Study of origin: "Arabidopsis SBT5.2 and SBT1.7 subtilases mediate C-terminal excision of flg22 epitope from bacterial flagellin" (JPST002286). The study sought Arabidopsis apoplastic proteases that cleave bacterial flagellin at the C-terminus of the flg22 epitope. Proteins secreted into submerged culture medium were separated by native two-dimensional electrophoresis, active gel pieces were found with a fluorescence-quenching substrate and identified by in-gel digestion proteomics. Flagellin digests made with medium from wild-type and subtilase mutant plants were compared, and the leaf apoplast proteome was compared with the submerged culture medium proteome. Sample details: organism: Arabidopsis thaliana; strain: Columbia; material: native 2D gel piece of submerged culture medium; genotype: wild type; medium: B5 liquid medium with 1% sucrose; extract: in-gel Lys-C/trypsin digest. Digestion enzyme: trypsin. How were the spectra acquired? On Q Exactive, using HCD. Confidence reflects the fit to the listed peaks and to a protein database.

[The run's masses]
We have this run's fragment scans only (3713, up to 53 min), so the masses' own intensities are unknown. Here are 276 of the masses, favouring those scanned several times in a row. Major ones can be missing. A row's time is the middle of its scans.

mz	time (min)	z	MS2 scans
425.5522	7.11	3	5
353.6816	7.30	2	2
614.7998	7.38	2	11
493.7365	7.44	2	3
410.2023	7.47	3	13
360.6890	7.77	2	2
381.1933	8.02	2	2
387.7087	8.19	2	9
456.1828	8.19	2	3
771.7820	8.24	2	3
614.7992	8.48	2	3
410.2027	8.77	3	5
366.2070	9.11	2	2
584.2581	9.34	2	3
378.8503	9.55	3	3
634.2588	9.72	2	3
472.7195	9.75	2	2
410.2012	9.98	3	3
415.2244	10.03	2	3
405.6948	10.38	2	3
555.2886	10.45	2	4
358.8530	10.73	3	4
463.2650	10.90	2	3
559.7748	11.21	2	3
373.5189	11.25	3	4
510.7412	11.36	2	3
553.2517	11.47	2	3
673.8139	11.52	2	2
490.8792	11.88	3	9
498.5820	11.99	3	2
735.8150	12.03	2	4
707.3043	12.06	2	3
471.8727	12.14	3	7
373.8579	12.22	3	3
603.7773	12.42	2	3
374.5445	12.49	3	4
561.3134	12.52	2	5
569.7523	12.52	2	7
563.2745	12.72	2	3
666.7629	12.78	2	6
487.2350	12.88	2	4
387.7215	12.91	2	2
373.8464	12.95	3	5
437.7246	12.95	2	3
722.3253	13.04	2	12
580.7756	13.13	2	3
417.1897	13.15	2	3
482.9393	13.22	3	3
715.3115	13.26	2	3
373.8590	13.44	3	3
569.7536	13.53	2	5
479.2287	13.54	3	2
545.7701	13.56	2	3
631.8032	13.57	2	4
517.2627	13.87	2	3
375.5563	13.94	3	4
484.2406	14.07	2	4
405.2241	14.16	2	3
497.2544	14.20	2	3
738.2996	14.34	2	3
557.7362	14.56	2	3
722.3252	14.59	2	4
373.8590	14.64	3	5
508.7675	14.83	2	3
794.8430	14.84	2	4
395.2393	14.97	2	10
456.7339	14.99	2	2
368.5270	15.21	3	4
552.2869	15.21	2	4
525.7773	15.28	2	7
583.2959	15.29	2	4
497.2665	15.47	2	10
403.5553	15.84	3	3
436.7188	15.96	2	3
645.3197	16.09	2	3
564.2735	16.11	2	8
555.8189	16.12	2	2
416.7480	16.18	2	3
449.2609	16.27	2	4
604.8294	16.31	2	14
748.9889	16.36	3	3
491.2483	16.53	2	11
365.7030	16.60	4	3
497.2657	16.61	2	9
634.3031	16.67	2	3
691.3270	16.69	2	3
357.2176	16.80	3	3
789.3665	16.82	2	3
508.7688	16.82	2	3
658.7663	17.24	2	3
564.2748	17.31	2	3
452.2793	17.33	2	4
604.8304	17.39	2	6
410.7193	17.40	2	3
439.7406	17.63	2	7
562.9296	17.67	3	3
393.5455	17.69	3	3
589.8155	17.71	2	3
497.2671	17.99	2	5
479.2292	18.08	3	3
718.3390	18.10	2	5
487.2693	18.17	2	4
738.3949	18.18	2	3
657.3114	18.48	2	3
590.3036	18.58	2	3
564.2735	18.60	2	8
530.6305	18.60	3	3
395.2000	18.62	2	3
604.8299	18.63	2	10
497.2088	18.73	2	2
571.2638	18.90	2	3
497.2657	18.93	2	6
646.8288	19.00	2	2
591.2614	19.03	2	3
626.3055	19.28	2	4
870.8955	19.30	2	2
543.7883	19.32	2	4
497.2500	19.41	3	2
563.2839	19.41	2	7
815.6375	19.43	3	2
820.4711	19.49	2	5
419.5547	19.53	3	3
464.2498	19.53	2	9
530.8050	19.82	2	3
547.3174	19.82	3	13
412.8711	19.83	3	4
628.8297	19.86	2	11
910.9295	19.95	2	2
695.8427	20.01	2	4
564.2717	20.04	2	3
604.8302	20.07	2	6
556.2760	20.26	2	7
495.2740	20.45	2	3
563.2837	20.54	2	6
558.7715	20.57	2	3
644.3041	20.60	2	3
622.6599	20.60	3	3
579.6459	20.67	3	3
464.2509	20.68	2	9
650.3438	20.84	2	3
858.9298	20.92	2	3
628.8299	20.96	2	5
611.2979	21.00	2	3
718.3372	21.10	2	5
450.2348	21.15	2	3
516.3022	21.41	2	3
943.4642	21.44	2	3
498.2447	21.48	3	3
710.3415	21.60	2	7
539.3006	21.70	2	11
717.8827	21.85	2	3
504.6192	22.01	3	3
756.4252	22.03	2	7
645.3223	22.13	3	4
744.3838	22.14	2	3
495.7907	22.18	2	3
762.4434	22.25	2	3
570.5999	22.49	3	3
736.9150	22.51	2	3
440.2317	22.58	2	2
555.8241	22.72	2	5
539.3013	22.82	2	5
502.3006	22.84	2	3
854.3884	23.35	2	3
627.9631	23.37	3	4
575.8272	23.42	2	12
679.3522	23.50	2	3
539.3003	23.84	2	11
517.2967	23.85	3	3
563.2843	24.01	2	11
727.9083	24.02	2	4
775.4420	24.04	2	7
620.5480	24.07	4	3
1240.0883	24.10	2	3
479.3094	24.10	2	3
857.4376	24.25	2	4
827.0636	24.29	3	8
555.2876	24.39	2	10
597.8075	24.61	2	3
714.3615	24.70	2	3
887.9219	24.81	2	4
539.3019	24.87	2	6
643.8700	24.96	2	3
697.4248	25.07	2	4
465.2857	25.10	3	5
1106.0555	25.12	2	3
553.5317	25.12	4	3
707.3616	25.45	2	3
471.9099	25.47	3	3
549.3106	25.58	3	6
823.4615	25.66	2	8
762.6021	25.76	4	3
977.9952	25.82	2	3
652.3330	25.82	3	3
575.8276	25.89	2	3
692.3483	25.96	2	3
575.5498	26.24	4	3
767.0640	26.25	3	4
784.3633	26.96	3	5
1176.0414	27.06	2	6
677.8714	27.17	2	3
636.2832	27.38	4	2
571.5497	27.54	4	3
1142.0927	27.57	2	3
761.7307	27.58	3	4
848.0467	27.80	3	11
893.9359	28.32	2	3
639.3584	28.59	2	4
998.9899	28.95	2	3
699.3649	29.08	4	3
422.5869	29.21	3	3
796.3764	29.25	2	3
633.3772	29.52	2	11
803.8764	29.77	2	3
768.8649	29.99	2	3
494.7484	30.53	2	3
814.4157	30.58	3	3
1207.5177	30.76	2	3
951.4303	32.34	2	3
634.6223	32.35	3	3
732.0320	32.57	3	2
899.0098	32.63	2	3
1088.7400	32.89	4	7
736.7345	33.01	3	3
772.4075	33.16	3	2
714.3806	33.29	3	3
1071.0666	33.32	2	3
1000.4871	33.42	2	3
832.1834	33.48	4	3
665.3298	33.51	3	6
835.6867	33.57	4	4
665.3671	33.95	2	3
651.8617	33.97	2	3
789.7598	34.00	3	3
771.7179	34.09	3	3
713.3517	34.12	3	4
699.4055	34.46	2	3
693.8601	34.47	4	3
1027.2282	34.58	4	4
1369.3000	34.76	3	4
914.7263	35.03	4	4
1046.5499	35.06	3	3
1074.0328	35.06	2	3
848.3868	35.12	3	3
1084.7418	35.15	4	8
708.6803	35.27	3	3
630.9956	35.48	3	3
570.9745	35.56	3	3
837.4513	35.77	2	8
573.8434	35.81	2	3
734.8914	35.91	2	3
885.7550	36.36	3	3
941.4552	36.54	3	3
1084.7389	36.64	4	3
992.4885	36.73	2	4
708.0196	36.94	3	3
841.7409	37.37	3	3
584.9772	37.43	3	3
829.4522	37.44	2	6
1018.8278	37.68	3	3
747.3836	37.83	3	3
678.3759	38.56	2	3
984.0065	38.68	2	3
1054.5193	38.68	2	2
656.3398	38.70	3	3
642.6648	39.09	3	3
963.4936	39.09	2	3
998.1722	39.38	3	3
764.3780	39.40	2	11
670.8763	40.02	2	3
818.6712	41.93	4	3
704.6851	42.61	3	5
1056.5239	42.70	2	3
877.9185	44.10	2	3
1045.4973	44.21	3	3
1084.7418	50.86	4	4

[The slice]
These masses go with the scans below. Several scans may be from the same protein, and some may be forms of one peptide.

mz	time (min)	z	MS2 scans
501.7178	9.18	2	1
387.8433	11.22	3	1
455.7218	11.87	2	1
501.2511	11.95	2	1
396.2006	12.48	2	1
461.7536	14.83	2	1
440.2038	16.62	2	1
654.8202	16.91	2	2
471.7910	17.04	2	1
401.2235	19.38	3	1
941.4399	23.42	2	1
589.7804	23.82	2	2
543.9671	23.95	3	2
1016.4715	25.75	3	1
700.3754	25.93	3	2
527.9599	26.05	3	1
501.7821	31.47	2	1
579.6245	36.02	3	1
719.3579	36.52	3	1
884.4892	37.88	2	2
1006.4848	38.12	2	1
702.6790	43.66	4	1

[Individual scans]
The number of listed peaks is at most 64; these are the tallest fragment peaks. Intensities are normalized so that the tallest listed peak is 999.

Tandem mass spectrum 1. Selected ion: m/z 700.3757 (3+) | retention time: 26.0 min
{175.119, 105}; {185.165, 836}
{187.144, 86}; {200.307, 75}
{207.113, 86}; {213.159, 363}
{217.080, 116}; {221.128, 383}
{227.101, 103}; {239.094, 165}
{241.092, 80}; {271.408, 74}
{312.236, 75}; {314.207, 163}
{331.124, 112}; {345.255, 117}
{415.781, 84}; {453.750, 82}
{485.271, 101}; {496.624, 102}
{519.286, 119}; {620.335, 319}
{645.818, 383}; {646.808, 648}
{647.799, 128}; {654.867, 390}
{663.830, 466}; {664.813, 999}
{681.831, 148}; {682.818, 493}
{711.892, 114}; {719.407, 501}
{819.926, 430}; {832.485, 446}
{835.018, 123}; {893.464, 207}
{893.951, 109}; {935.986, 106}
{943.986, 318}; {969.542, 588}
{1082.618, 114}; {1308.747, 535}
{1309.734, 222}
Ion assignments:
- 185.165: a2+
- 969.542: y9+
- 1308.747: y12+
- 719.407: y7+
- 832.485: y8+
- 819.926: y15++
- 654.867: y12++
- 213.159: b2+
- 620.335: y6+
- 943.986: y17++
- 893.464: y16++
- 314.207: b3+
- 519.286: y5+
- 217.080: internal SE
- 711.892: y13++
- 1082.618: y10+
- 331.124: internal SEN
- 175.119: y1+
- 227.101: internal PE
- 485.271: y9++
Leading candidate: VITFSENPELHIVTGSSLR (99%)
Source protein: hypothetical protein (AT9943_LOCUS21176, A0A7G2FJV2, Arabidopsis thaliana)

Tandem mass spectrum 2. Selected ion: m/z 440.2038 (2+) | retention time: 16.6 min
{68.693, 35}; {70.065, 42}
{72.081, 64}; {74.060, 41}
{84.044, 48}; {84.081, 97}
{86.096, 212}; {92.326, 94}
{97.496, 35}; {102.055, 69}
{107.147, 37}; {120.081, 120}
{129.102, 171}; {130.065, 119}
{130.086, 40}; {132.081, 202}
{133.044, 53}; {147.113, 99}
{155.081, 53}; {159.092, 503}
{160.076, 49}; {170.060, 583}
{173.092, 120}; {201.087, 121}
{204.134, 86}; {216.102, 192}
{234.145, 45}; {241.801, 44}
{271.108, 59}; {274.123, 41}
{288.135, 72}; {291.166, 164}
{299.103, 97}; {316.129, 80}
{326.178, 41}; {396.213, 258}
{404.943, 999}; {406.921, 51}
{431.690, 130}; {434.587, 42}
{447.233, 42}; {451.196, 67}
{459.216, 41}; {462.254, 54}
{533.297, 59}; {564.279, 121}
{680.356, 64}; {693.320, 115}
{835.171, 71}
Ion assignments:
- 159.092: immonium W
- 86.096: immonium L/I
- 129.102: y1-H2O+
- 291.166: y3+
- 431.690: precursor-NH3++
- 564.279: y5+
- 693.320: y6+
- 147.113: y1+
- 84.081: immonium K-NH3
- 204.134: y2+
- 316.129: b2+
- 288.135: a2+
- 102.055: immonium E
- 451.196: y4+
- 133.044: immonium C(cam)
- 84.044: immonium E-H2O
- 130.086: y1-NH3+
Leading candidate: WELC[Carbamidomethyl]SGK (99%)
Source protein: Serine carboxypeptidase-like 20 (SCPL20, Q8L7B2, Arabidopsis thaliana)

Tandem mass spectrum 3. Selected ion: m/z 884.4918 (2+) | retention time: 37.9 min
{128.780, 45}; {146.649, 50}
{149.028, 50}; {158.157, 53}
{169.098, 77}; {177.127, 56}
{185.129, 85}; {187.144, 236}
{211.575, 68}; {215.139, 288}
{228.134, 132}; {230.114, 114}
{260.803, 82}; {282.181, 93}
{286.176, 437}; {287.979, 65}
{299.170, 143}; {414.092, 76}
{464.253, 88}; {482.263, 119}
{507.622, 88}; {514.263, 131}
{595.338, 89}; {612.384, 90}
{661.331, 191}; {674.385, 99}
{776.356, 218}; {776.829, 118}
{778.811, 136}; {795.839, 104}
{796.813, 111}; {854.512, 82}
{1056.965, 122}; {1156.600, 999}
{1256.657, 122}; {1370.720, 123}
Ion assignments:
- 1156.600: y10+
- 286.176: b3+
- 215.139: b2+
- 187.144: a2+
- 776.356: y6+
- 661.331: y5+
- 299.170: internal ALN
- 228.134: internal LN
- 514.263: y4+
- 282.181: internal PAL
- 595.338: b6-NH3+
- 185.129: internal LA
- 169.098: internal PA
Leading candidate: TLALNVPALVDFGYFK (90%)
Source protein: hypothetical protein (AT9943_LOCUS21176, A0A7G2FJV2, Arabidopsis thaliana)

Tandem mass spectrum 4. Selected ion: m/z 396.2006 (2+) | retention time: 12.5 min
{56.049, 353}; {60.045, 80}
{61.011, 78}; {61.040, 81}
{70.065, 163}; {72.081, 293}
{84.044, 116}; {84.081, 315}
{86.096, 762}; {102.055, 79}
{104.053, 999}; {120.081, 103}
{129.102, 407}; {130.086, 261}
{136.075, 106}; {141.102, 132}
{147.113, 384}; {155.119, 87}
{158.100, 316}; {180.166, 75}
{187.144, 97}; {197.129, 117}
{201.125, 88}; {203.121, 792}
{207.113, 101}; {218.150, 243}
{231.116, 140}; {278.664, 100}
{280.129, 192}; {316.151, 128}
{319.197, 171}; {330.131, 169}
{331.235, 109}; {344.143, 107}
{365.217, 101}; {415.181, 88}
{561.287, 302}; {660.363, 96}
Ion assignments:
- 104.053: immonium M
- 203.121: a2+
- 86.096: immonium L/I
- 129.102: y1-H2O+
- 147.113: y1+
- 84.081: immonium K-NH3
- 561.287: y5+
- 72.081: immonium V
- 130.086: y1-NH3+
- 218.150: y2+
- 330.131: internal VDD
- 231.116: b2+
- 331.235: y3+
- 344.143: internal DDL
- 660.363: y6+
- 201.125: y2-NH3+
- 415.181: internal DDLA
Leading candidate: MVDDLAK (99%)
Source protein: hypothetical protein (AT9943_LOCUS21176, A0A7G2FJV2, Arabidopsis thaliana)

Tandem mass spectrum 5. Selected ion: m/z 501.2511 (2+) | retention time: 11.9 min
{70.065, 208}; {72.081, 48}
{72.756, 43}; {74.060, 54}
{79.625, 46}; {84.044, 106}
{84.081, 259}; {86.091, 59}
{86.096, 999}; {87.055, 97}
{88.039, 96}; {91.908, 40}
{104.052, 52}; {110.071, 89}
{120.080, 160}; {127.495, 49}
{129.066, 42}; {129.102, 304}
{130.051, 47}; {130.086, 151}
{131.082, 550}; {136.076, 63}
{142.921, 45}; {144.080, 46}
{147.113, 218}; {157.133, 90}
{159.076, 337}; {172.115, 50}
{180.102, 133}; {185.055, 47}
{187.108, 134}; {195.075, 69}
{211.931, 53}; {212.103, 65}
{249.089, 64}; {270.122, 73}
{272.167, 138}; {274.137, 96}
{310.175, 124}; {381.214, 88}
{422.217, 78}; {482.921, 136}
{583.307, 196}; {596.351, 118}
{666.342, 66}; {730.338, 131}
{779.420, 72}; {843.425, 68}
Ion assignments:
- 86.096: immonium L/I
- 131.082: a2+
- 159.076: b2+
- 129.102: y1-H2O+
- 84.081: immonium K-NH3
- 147.113: y1+
- 583.307: y5+
- 130.086: y1-NH3+
- 730.338: y6+
- 310.175: y2+
- 274.137: internal TTA
- 381.214: y3+
- 422.217: y7++
- 843.425: y7+
- 666.342: y6-CH4SO+
- 249.089: internal M[Oxidation]T
- 136.076: immonium Y
- 74.060: immonium T
- 104.052: immonium M
Leading candidate: SALM[Oxidation]TTAYK (99%)
Source protein: Subtilisin-like protease SBT1.7 (SBT1.7, O65351, Arabidopsis thaliana)

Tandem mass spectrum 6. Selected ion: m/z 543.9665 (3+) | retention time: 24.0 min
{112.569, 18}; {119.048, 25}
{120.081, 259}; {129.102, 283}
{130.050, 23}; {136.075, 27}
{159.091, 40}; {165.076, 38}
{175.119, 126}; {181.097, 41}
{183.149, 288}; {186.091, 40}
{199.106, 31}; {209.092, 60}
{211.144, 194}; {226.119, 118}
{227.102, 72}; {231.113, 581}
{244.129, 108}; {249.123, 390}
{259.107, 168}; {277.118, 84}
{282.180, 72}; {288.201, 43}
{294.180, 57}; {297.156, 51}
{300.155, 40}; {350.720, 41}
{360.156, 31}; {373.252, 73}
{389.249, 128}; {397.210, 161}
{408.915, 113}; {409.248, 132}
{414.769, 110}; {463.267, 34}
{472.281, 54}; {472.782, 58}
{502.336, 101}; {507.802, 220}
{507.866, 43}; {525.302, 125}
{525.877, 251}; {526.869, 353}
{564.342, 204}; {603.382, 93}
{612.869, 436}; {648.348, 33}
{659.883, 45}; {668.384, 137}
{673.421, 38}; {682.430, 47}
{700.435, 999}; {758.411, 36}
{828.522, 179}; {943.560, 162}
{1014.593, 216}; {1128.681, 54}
Ion assignments:
- 700.435: y6+
- 612.869: y11++
- 249.123: a2+
- 183.149: internal PL-CO
- 120.081: immonium F
- 507.802: y9++
- 1014.593: y9+
- 564.342: y10++
- 211.144: internal PL
- 828.522: y7+
- 259.107: b2-H2O+
- 943.560: y8+
- 397.210: internal PLAD
- 668.384: y12-H2O++
- 409.248: y11+++ 13C
- 389.249: y3+
- 175.119: y1+
- 525.302: internal PLADK
- 408.915: y11+++
- 414.769: y7++
- 244.129: internal DK
- 502.336: y4+
- 603.382: y5+
- 277.118: b2+
- 282.180: internal PLA
- 227.102: internal EP
- 209.092: internal EP-H2O
- 472.782: y8++ 13C
- 472.281: y8++
- 682.430: y6-H2O+
- 288.201: y2+
- 181.097: internal PT-H2O
- 350.720: y6++
- 300.155: internal LAD
- 199.106: internal PT
Leading candidate: EFEPLADKPTLTLR (99%)
Source protein: non-specific serine/threonine protein kinase (SIF2, A0A1P8AVQ6, Arabidopsis thaliana)

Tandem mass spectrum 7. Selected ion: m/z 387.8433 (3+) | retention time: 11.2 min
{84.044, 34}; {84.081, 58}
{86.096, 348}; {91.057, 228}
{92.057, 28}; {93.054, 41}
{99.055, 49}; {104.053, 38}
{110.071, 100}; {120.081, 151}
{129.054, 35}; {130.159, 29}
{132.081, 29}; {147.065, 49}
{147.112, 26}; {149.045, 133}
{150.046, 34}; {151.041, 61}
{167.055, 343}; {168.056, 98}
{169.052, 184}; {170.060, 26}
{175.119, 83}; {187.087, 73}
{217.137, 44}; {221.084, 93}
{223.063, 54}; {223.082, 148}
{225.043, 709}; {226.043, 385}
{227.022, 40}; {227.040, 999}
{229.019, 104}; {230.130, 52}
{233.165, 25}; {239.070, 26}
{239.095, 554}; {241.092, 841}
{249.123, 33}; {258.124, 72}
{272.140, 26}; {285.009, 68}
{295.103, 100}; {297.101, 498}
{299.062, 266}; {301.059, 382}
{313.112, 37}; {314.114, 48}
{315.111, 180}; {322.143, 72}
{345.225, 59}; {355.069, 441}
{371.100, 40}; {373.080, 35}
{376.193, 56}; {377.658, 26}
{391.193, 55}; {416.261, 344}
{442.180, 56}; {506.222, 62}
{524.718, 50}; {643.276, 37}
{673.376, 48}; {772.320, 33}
Ion assignments:
- 86.096: immonium L/I
- 120.081: immonium F
- 110.071: immonium H
- 175.119: y1+
- 322.143: y5++
- 506.222: y4+
- 442.180: y7-H2O++
- 391.193: y3+
- 524.718: y8++
- 643.276: y5+
- 84.044: immonium E-H2O
- 772.320: y6+
- 377.658: y6-H2O++
- 233.165: a2+
Leading candidate: LFEEHDSER (90%)
Source protein: hypothetical protein (AT9943_LOCUS21176, A0A7G2FJV2, Arabidopsis thaliana)

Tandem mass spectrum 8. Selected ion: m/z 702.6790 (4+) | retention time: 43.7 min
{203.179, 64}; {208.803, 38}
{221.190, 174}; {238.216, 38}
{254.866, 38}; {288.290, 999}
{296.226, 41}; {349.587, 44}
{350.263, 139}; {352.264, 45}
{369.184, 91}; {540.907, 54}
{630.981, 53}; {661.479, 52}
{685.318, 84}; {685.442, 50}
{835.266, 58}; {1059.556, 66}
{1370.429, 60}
Ion assignments: no ion series assigned
Leading candidate: not identified

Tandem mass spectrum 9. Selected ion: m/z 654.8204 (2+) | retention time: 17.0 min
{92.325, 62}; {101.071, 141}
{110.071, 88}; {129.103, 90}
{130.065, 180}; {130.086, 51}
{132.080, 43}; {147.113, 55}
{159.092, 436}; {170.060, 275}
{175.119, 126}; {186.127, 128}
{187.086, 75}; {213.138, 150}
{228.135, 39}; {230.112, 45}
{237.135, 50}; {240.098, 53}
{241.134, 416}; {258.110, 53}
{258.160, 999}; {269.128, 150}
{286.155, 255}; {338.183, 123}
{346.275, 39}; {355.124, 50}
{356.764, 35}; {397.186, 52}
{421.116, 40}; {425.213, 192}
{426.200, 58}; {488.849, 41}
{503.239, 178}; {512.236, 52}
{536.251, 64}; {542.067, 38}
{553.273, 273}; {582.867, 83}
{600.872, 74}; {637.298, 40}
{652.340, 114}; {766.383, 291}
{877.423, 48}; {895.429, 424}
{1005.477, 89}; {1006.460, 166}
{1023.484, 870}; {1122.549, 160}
Ion assignments:
- 258.160: a2+
- 1023.484: y8+
- 159.092: immonium W
- 895.429: y7+
- 766.383: y6+
- 553.273: y4+
- 286.155: b2+
- 425.213: y3+
- 503.239: y8-H2O++
- 1006.460: y8-NH3+
- 1122.549: y9+
- 101.071: immonium Q
- 175.119: y1+
- 338.183: y2+
- 652.340: y5+
- 1005.477: y8-H2O+
- 536.251: y4-NH3+
- 258.110: internal QE
- 240.098: internal QE-H2O
- 397.186: b3-NH3+
- 877.423: y7-H2O+
- 230.112: internal QE-CO
- 228.135: internal VQ
Leading candidate: WVQENVQSYR (99%)
Source protein: Glucan endo-1,3-beta-glucosidase, acidic isoform (BG2, P33157, Arabidopsis thaliana)

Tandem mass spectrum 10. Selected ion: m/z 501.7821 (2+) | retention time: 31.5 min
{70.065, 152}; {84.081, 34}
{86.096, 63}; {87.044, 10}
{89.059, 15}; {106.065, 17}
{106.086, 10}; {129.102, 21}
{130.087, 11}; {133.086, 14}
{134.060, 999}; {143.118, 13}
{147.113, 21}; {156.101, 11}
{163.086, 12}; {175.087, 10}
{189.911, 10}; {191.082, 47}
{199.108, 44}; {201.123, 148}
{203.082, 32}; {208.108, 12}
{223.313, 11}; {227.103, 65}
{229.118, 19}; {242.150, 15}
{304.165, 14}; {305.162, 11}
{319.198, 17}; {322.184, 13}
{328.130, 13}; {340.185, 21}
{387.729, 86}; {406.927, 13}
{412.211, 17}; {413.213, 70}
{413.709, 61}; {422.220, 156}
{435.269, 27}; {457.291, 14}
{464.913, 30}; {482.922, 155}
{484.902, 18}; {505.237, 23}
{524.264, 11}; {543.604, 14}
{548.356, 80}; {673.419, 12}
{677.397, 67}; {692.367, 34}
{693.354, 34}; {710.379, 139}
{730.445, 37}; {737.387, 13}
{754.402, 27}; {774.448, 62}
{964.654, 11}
Ion assignments:
- 70.065: immonium P
- 201.123: a2+
- 387.729: y6++
- 548.356: y4+
- 677.397: y5+
- 86.096: immonium L/I
- 774.448: y6+
- 435.269: y3+
- 340.185: internal LPE
- 229.118: b2+
- 322.184: y2+
- 305.162: y2-NH3+
Leading candidate: DLPEILFR (90%)
Source protein: hypothetical protein (AT9943_LOCUS21176, A0A7G2FJV2, Arabidopsis thaliana)

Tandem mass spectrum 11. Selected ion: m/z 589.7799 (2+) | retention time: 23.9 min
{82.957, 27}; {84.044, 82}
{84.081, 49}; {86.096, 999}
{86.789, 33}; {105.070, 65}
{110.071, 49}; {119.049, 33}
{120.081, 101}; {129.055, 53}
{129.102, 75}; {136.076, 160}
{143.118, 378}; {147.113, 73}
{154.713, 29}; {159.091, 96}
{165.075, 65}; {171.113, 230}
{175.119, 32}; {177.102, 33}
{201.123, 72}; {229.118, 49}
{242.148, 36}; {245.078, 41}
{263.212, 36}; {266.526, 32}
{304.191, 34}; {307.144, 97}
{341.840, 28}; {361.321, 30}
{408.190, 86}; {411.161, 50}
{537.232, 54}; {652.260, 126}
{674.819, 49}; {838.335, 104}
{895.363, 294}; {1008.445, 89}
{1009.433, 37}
Ion assignments:
- 86.096: immonium L/I
- 143.118: a2+
- 895.363: y7+
- 171.113: b2+
- 652.260: y5+
- 838.335: y6+
- 307.144: y2+
- 159.091: immonium W
- 1008.445: y8+
- 408.190: y3+
- 84.044: immonium E-H2O
- 129.102: y1-H2O+
- 147.113: y1+
- 537.232: y4+
- 411.161: y6-NH3++
- 84.081: immonium K-NH3
- 245.078: internal DE
Leading candidate: GLLGWDETC[Carbamidomethyl]K (99%)
Source protein: EP1-like glycoprotein 3 (At1g78850, Q9ZVA4, Arabidopsis thaliana) (or a close relative)

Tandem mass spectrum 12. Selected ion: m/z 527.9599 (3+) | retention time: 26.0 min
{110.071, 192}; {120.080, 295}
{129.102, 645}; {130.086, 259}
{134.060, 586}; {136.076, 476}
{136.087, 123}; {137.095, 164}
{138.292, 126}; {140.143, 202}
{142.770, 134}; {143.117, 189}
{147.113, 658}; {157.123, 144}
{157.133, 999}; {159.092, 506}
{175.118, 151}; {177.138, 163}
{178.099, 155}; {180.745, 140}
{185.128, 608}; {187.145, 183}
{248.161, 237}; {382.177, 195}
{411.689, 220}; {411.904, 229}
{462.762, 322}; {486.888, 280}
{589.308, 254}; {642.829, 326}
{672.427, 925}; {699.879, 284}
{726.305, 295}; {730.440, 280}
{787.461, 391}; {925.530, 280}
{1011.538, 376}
Ion assignments:
- 157.133: a2+
- 672.427: y6+
- 147.113: y1+
- 129.102: y1-H2O+
- 185.128: b2+
- 159.092: immonium W
- 787.461: y7+
- 1011.538: y9+
- 642.829: y11++
- 462.762: y8++
- 130.086: y1-NH3+
- 110.071: immonium H
Leading candidate: LAISWSHDPLTTLK (99%)
Source protein: hypothetical protein (AT9943_LOCUS21176, A0A7G2FJV2, Arabidopsis thaliana)

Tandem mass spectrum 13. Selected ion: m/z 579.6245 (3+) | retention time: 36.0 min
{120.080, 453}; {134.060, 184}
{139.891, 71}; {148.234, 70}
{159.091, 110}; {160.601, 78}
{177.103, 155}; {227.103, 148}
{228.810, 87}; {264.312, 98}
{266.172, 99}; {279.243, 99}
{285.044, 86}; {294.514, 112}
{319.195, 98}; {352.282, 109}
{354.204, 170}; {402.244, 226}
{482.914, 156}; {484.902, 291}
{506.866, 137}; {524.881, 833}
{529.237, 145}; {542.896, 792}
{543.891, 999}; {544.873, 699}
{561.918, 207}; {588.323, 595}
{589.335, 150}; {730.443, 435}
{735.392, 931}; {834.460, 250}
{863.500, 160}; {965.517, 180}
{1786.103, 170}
Ion assignments:
- 735.392: y5+
- 588.323: y4+
- 120.080: immonium F
- 834.460: y6+
- 402.244: y3+
- 177.103: a2+
- 529.237: b5-NH3+
- 159.091: immonium W
Leading candidate: GFQNVPEMVFWNLR (90%)
Source protein: hypothetical protein (AT9943_LOCUS21176, A0A7G2FJV2, Arabidopsis thaliana)

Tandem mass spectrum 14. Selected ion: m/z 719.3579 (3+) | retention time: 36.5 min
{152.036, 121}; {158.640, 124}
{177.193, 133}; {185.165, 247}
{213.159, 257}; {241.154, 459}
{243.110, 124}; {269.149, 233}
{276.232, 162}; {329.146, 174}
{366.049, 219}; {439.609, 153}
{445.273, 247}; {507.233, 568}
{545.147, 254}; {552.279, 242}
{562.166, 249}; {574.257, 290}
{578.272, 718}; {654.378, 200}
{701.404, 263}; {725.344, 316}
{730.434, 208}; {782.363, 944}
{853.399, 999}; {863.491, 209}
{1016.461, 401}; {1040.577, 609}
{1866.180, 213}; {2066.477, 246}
Ion assignments:
- 853.399: y9+
- 782.363: y8+
- 578.272: y6+
- 507.233: y5+
- 1016.461: y10+
- 725.344: y7+
- 574.257: y11++
- 213.159: b2+
- 185.165: a2+
- 654.378: b6+
- 329.146: internal NDV
- 243.110: internal QN
Leading candidate: VLNDVLLQNMYAGFAGSMGR (90%)
Source protein: Lectin-like protein LEC (LEC, Q9LJR2, Arabidopsis thaliana)

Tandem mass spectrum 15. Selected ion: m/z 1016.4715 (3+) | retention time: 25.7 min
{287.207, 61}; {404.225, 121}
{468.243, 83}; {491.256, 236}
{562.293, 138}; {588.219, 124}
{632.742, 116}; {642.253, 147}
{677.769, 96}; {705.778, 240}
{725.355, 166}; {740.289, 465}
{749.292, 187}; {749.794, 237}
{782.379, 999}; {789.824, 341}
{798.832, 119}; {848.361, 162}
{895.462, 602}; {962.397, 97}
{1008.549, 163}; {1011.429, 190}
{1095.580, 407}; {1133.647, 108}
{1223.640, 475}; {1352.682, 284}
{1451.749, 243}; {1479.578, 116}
Ion assignments:
- 782.379: y8+
- 895.462: y9+
- 1223.640: y13+
- 740.289: b16-H2O++
- 1095.580: y11+
- 789.824: b17-H2O++
- 1352.682: y14+
- 1451.749: y15+
- 705.778: b15++
- 749.794: b16++ 13C
- 491.256: y5+
- 1011.429: b22-H2O++
- 749.292: b16++
- 725.355: y7+
- 1008.549: y10+
- 848.361: b18++
- 562.293: y6+
- 404.225: y4+
- 798.832: b17++
- 1479.578: b16-H2O+
- 632.742: b13-H2O++
Leading candidate: DDDGHGTHTSSTAAGSVVEGASLLGYASGTAR (90%)
Source protein: Subtilisin-like protease SBT1.7 (SBT1.7, O65351, Arabidopsis thaliana)

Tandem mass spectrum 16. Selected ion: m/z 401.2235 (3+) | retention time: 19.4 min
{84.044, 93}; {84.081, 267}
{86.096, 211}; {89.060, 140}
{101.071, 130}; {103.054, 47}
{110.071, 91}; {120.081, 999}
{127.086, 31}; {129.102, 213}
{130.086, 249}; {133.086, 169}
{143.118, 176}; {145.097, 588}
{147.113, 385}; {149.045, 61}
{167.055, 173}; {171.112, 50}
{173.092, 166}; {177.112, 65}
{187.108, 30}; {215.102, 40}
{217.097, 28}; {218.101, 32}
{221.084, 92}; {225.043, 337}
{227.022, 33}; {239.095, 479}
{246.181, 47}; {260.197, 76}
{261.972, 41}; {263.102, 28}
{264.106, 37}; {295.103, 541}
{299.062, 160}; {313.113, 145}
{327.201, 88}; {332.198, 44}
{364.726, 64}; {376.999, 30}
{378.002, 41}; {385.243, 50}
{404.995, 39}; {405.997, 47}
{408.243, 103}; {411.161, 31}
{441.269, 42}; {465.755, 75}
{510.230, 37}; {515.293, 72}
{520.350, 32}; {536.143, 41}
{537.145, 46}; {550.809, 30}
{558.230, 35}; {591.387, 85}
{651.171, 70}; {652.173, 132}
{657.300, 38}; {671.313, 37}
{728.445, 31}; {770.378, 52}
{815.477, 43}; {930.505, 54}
Ion assignments:
- 120.081: immonium F
- 145.097: a2+
- 147.113: y1+
- 84.081: immonium K-NH3
- 130.086: y1-NH3+
- 129.102: y1-H2O+
- 86.096: immonium L/I
- 143.118: internal AV-CO
- 173.092: b2+
- 408.243: y7++
- 110.071: immonium H
- 591.387: y5+
- 260.197: y2+
- 465.755: y8++
- 515.293: y9++
- 364.726: y6++
- 930.505: y8+
- 171.112: internal AV
- 332.198: internal AFL
- 815.477: y7+
- 215.102: internal VD
- 520.350: y4+
- 728.445: y6+
- 411.161: internal DSHA
- 550.809: y10++
- 187.108: internal VD-CO
Leading candidate: TAVDSHAFLLK (99%)
Source protein: Serine carboxypeptidase-like 20 (SCPL20, Q8L7B2, Arabidopsis thaliana)

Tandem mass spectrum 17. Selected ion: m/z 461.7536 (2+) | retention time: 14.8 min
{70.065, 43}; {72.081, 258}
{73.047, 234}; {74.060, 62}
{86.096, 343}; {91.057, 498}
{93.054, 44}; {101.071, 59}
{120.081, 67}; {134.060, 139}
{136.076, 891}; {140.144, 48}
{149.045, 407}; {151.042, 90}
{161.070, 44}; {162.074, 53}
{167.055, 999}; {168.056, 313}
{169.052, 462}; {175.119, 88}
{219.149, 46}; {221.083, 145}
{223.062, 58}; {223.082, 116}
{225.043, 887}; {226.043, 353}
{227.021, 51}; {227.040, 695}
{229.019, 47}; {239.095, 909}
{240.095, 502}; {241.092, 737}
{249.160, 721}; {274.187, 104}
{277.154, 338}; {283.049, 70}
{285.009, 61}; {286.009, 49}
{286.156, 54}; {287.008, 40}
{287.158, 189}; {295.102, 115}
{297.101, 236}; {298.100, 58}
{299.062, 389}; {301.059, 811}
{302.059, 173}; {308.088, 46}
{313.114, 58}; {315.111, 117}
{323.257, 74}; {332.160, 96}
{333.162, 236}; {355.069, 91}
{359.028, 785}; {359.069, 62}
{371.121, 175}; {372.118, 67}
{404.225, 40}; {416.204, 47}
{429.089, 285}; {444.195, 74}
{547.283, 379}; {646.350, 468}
Ion assignments:
- 136.076: immonium Y
- 249.160: a2+
- 646.350: y6+
- 547.283: y5+
- 86.096: immonium L/I
- 277.154: b2+
- 72.081: immonium V
- 274.187: y2+
- 175.119: y1+
Leading candidate: YLVSGEVR (90%)
Source protein: Pectin lyase-like superfamily protein (A0MEE3, Arabidopsis thaliana)

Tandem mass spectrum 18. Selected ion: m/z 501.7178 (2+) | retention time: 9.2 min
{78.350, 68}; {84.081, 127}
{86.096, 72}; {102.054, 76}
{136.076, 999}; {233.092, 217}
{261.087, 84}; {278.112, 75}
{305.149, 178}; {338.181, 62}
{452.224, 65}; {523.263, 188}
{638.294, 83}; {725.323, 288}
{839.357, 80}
Ion assignments:
- 136.076: immonium Y
- 725.323: y6+
- 523.263: y4+
- 261.087: b2-NH3+
- 638.294: y5+
- 839.357: y7+
- 278.112: b2+
- 452.224: y3+
- 338.181: y2+
Leading candidate: YNSDANYR (99%)
Source protein: hypothetical protein (AT9943_LOCUS21176, A0A7G2FJV2, Arabidopsis thaliana)

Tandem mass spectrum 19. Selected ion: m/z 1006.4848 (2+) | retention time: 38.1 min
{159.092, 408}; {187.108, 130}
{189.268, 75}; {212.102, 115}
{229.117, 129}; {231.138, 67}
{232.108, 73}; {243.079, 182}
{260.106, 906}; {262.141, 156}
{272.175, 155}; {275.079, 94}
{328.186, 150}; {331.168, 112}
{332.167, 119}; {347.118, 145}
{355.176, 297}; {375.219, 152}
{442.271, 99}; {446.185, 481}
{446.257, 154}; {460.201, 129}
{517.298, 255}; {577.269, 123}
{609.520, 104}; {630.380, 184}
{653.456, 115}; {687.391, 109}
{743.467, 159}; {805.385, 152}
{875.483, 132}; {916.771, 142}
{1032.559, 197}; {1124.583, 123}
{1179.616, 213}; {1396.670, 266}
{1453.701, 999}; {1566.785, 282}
Ion assignments:
- 1453.701: y14+
- 260.106: b2+
- 446.185: b3+
- 159.092: immonium W
- 1566.785: y15+
- 1396.670: y13+
- 517.298: y5+
- 1179.616: y11+
- 1032.559: y10+
- 630.380: y6+
- 743.467: y7+
- 262.141: y2+
- 446.257: y4+
- 375.219: y3+
- 347.118: internal C[Carbamidomethyl]W
- 460.201: internal C[Carbamidomethyl]WL
- 229.117: internal DI
- 275.079: internal GGC[Carbamidomethyl]
- 232.108: a2+
Leading candidate: VC[Carbamidomethyl]WLGGC[Carbamidomethyl]FSSDILAAIDK (99%)
Source protein: Subtilisin-like protease SBT1.7 (SBT1.7, O65351, Arabidopsis thaliana)

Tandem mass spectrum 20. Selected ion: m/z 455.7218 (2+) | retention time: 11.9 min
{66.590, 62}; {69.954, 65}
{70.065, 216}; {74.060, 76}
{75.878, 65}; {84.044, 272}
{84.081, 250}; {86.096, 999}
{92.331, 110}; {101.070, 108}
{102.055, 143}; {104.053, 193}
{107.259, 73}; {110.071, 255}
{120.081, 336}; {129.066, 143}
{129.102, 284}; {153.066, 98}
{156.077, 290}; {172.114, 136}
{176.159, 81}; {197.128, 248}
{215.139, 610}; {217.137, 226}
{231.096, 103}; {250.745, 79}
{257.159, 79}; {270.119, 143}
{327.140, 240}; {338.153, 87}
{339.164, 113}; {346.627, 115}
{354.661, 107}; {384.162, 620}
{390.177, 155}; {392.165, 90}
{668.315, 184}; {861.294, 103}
Ion assignments:
- 86.096: immonium L/I
- 384.162: y5+
- 215.139: a2+
- 156.077: y1+
- 84.044: immonium E-H2O
- 110.071: immonium H
- 327.140: y4+
- 668.315: y9+
- 270.119: y3+
- 102.055: a1+
- 339.164: b4-H2O+
Leading candidate: EIGGGIGGGGH (99%)
Source protein: Uncharacterized protein At3g63180 (At3g63180, Q0WND7, Arabidopsis thaliana)

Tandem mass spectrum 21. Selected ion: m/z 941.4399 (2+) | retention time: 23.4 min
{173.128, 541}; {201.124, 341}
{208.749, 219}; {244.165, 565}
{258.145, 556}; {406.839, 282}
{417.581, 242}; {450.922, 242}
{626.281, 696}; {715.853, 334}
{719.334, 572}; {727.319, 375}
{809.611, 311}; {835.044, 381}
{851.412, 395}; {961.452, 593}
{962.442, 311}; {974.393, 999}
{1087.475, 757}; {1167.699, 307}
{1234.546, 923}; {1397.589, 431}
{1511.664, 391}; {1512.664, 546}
Ion assignments:
- 974.393: y8+
- 1234.546: y10+
- 1087.475: y9+
- 626.281: y5+
- 258.145: b3+
- 1512.664: y12+ 13C
- 173.128: a2+
- 1397.589: y11+
- 1511.664: y12+
- 727.319: y6+
- 201.124: b2+
Leading candidate: TVGINYFIC[Carbamidomethyl]STPGHC[Carbamidomethyl]R (99%)
Source protein: Uclacyanin-2 (At2g44790, O80517, Arabidopsis thaliana)

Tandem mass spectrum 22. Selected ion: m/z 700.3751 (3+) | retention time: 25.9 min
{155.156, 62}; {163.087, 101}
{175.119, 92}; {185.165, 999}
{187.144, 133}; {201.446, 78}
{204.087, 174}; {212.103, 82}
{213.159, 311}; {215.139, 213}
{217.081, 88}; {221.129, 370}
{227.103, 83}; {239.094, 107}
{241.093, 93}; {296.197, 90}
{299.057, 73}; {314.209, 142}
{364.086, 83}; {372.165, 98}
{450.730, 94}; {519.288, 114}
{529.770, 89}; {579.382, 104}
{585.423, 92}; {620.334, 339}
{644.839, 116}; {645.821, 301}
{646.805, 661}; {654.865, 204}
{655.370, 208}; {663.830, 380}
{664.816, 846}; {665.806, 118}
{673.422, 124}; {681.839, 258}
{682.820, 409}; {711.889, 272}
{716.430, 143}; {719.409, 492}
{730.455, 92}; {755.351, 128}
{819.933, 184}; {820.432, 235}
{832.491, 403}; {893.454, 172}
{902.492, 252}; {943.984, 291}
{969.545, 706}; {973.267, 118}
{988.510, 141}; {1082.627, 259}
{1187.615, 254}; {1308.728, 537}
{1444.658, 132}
Same precursor as scan 1 and at about the same time. Shared peaks include scan 1's y9+, y10+, y12+, y12++, y13++, y15++, y16++ and y17++.
Ion assignments:
- 185.165: a2+
- 969.545: y9+
- 1308.728: y12+
- 719.409: y7+
- 832.491: y8+
- 620.334: y6+
- 213.159: b2+
- 943.984: y17++
- 711.889: y13++
- 1082.627: y10+
- 820.432: y15++ 13C
- 215.139: internal IT
- 655.370: y12++ 13C
- 654.865: y12++
- 819.933: y15++
- 893.454: y16++
- 314.209: b3+
- 187.144: internal IT-CO
- 519.288: y5+
- 175.119: y1+
- 296.197: b3-H2O+
- 217.081: internal SE
- 227.103: internal PE
- 212.103: internal NP
Leading candidate: VITFSENPELHIVTGSSLR (99%)
Source protein: hypothetical protein (AT9943_LOCUS21176, A0A7G2FJV2, Arabidopsis thaliana)

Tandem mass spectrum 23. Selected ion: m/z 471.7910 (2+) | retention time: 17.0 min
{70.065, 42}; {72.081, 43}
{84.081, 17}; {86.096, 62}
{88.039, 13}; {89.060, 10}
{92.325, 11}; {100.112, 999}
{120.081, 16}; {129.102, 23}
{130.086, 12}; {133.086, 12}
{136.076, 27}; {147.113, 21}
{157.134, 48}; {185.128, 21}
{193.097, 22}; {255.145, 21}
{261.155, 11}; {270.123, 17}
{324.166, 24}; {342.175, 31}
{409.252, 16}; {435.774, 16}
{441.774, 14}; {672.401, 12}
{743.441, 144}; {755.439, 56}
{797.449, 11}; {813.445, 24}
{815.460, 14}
Ion assignments:
- 743.441: y7+
- 86.096: immonium L/I
- 72.081: immonium V
- 129.102: y1-H2O+
- 147.113: y1+
- 84.081: immonium K-NH3
- 130.086: y1-NH3+
- 672.401: y6+
- 797.449: y8-NH3+
- 261.155: y2+
Leading candidate: KAAQLVANK (99%)
Source protein: HK97 family phage protein (ALP13_02979, A0A3M6CJK1, Pseudomonas syringae)

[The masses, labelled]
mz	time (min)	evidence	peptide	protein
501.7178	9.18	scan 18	YNSDANYR	hypothetical protein (A0A7G2FJV2)
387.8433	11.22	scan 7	LFEEHDSER	hypothetical protein (A0A7G2FJV2)
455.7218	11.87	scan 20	EIGGGIGGGGH	Uncharacterized protein At3g63180 (Q0WND7)
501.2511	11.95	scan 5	SALM[Oxidation]TTAYK	SBT1.7
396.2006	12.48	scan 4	MVDDLAK	hypothetical protein (A0A7G2FJV2)
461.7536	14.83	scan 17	YLVSGEVR	Pectin lyase-like superfamily protein (A0MEE3)
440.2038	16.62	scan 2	WELC[Carbamidomethyl]SGK	SCPL20
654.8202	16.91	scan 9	WVQENVQSYR	BG2
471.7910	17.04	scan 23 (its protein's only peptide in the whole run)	KAAQLVANK	HK97 family phage protein (A0A3M6CJK1) (rests on one peptide)
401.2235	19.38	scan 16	TAVDSHAFLLK	SCPL20
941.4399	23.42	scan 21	TVGINYFIC[Carbamidomethyl]STPGHC[Carbamidomethyl]R	At2g44790
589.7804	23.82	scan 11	GLLGWDETC[Carbamidomethyl]K	At1g78850 (or a close relative)
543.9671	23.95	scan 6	EFEPLADKPTLTLR	SIF2
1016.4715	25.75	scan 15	DDDGHGTHTSSTAAGSVVEGASLLGYASGTAR	SBT1.7
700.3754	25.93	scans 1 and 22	VITFSENPELHIVTGSSLR	hypothetical protein (A0A7G2FJV2)
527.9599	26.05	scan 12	LAISWSHDPLTTLK	hypothetical protein (A0A7G2FJV2)
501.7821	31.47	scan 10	DLPEILFR	hypothetical protein (A0A7G2FJV2)
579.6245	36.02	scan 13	GFQNVPEMVFWNLR	hypothetical protein (A0A7G2FJV2)
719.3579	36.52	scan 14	VLNDVLLQNMYAGFAGSMGR	LEC
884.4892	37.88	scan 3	TLALNVPALVDFGYFK	hypothetical protein (A0A7G2FJV2)
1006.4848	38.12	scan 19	VC[Carbamidomethyl]WLGGC[Carbamidomethyl]FSSDILAAIDK	SBT1.7
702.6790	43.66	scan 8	unlabelled	-

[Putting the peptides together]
- Scans 1, 3, 4, 7, 10, 12, 13, 18 and 22: 8 peptides of hypothetical protein (AT9943_LOCUS21176, A0A7G2FJV2, Arabidopsis thaliana). These scans cover residues 89-102, 135-158, 234-241, 363-371, 420-426, 470-488 and 585-598 of its 655 residues.
- Scans 2 and 16: 2 peptides of Serine carboxypeptidase-like 20 (SCPL20, Q8L7B2, Arabidopsis thaliana). These scans cover residues 157-167 and 383-389 of its 497 residues.
- Scans 5, 15 and 19: 3 peptides of Subtilisin-like protease SBT1.7 (SBT1.7, O65351, Arabidopsis thaliana). These scans cover residues 208-239, 252-269 and 569-577 of its 757 residues.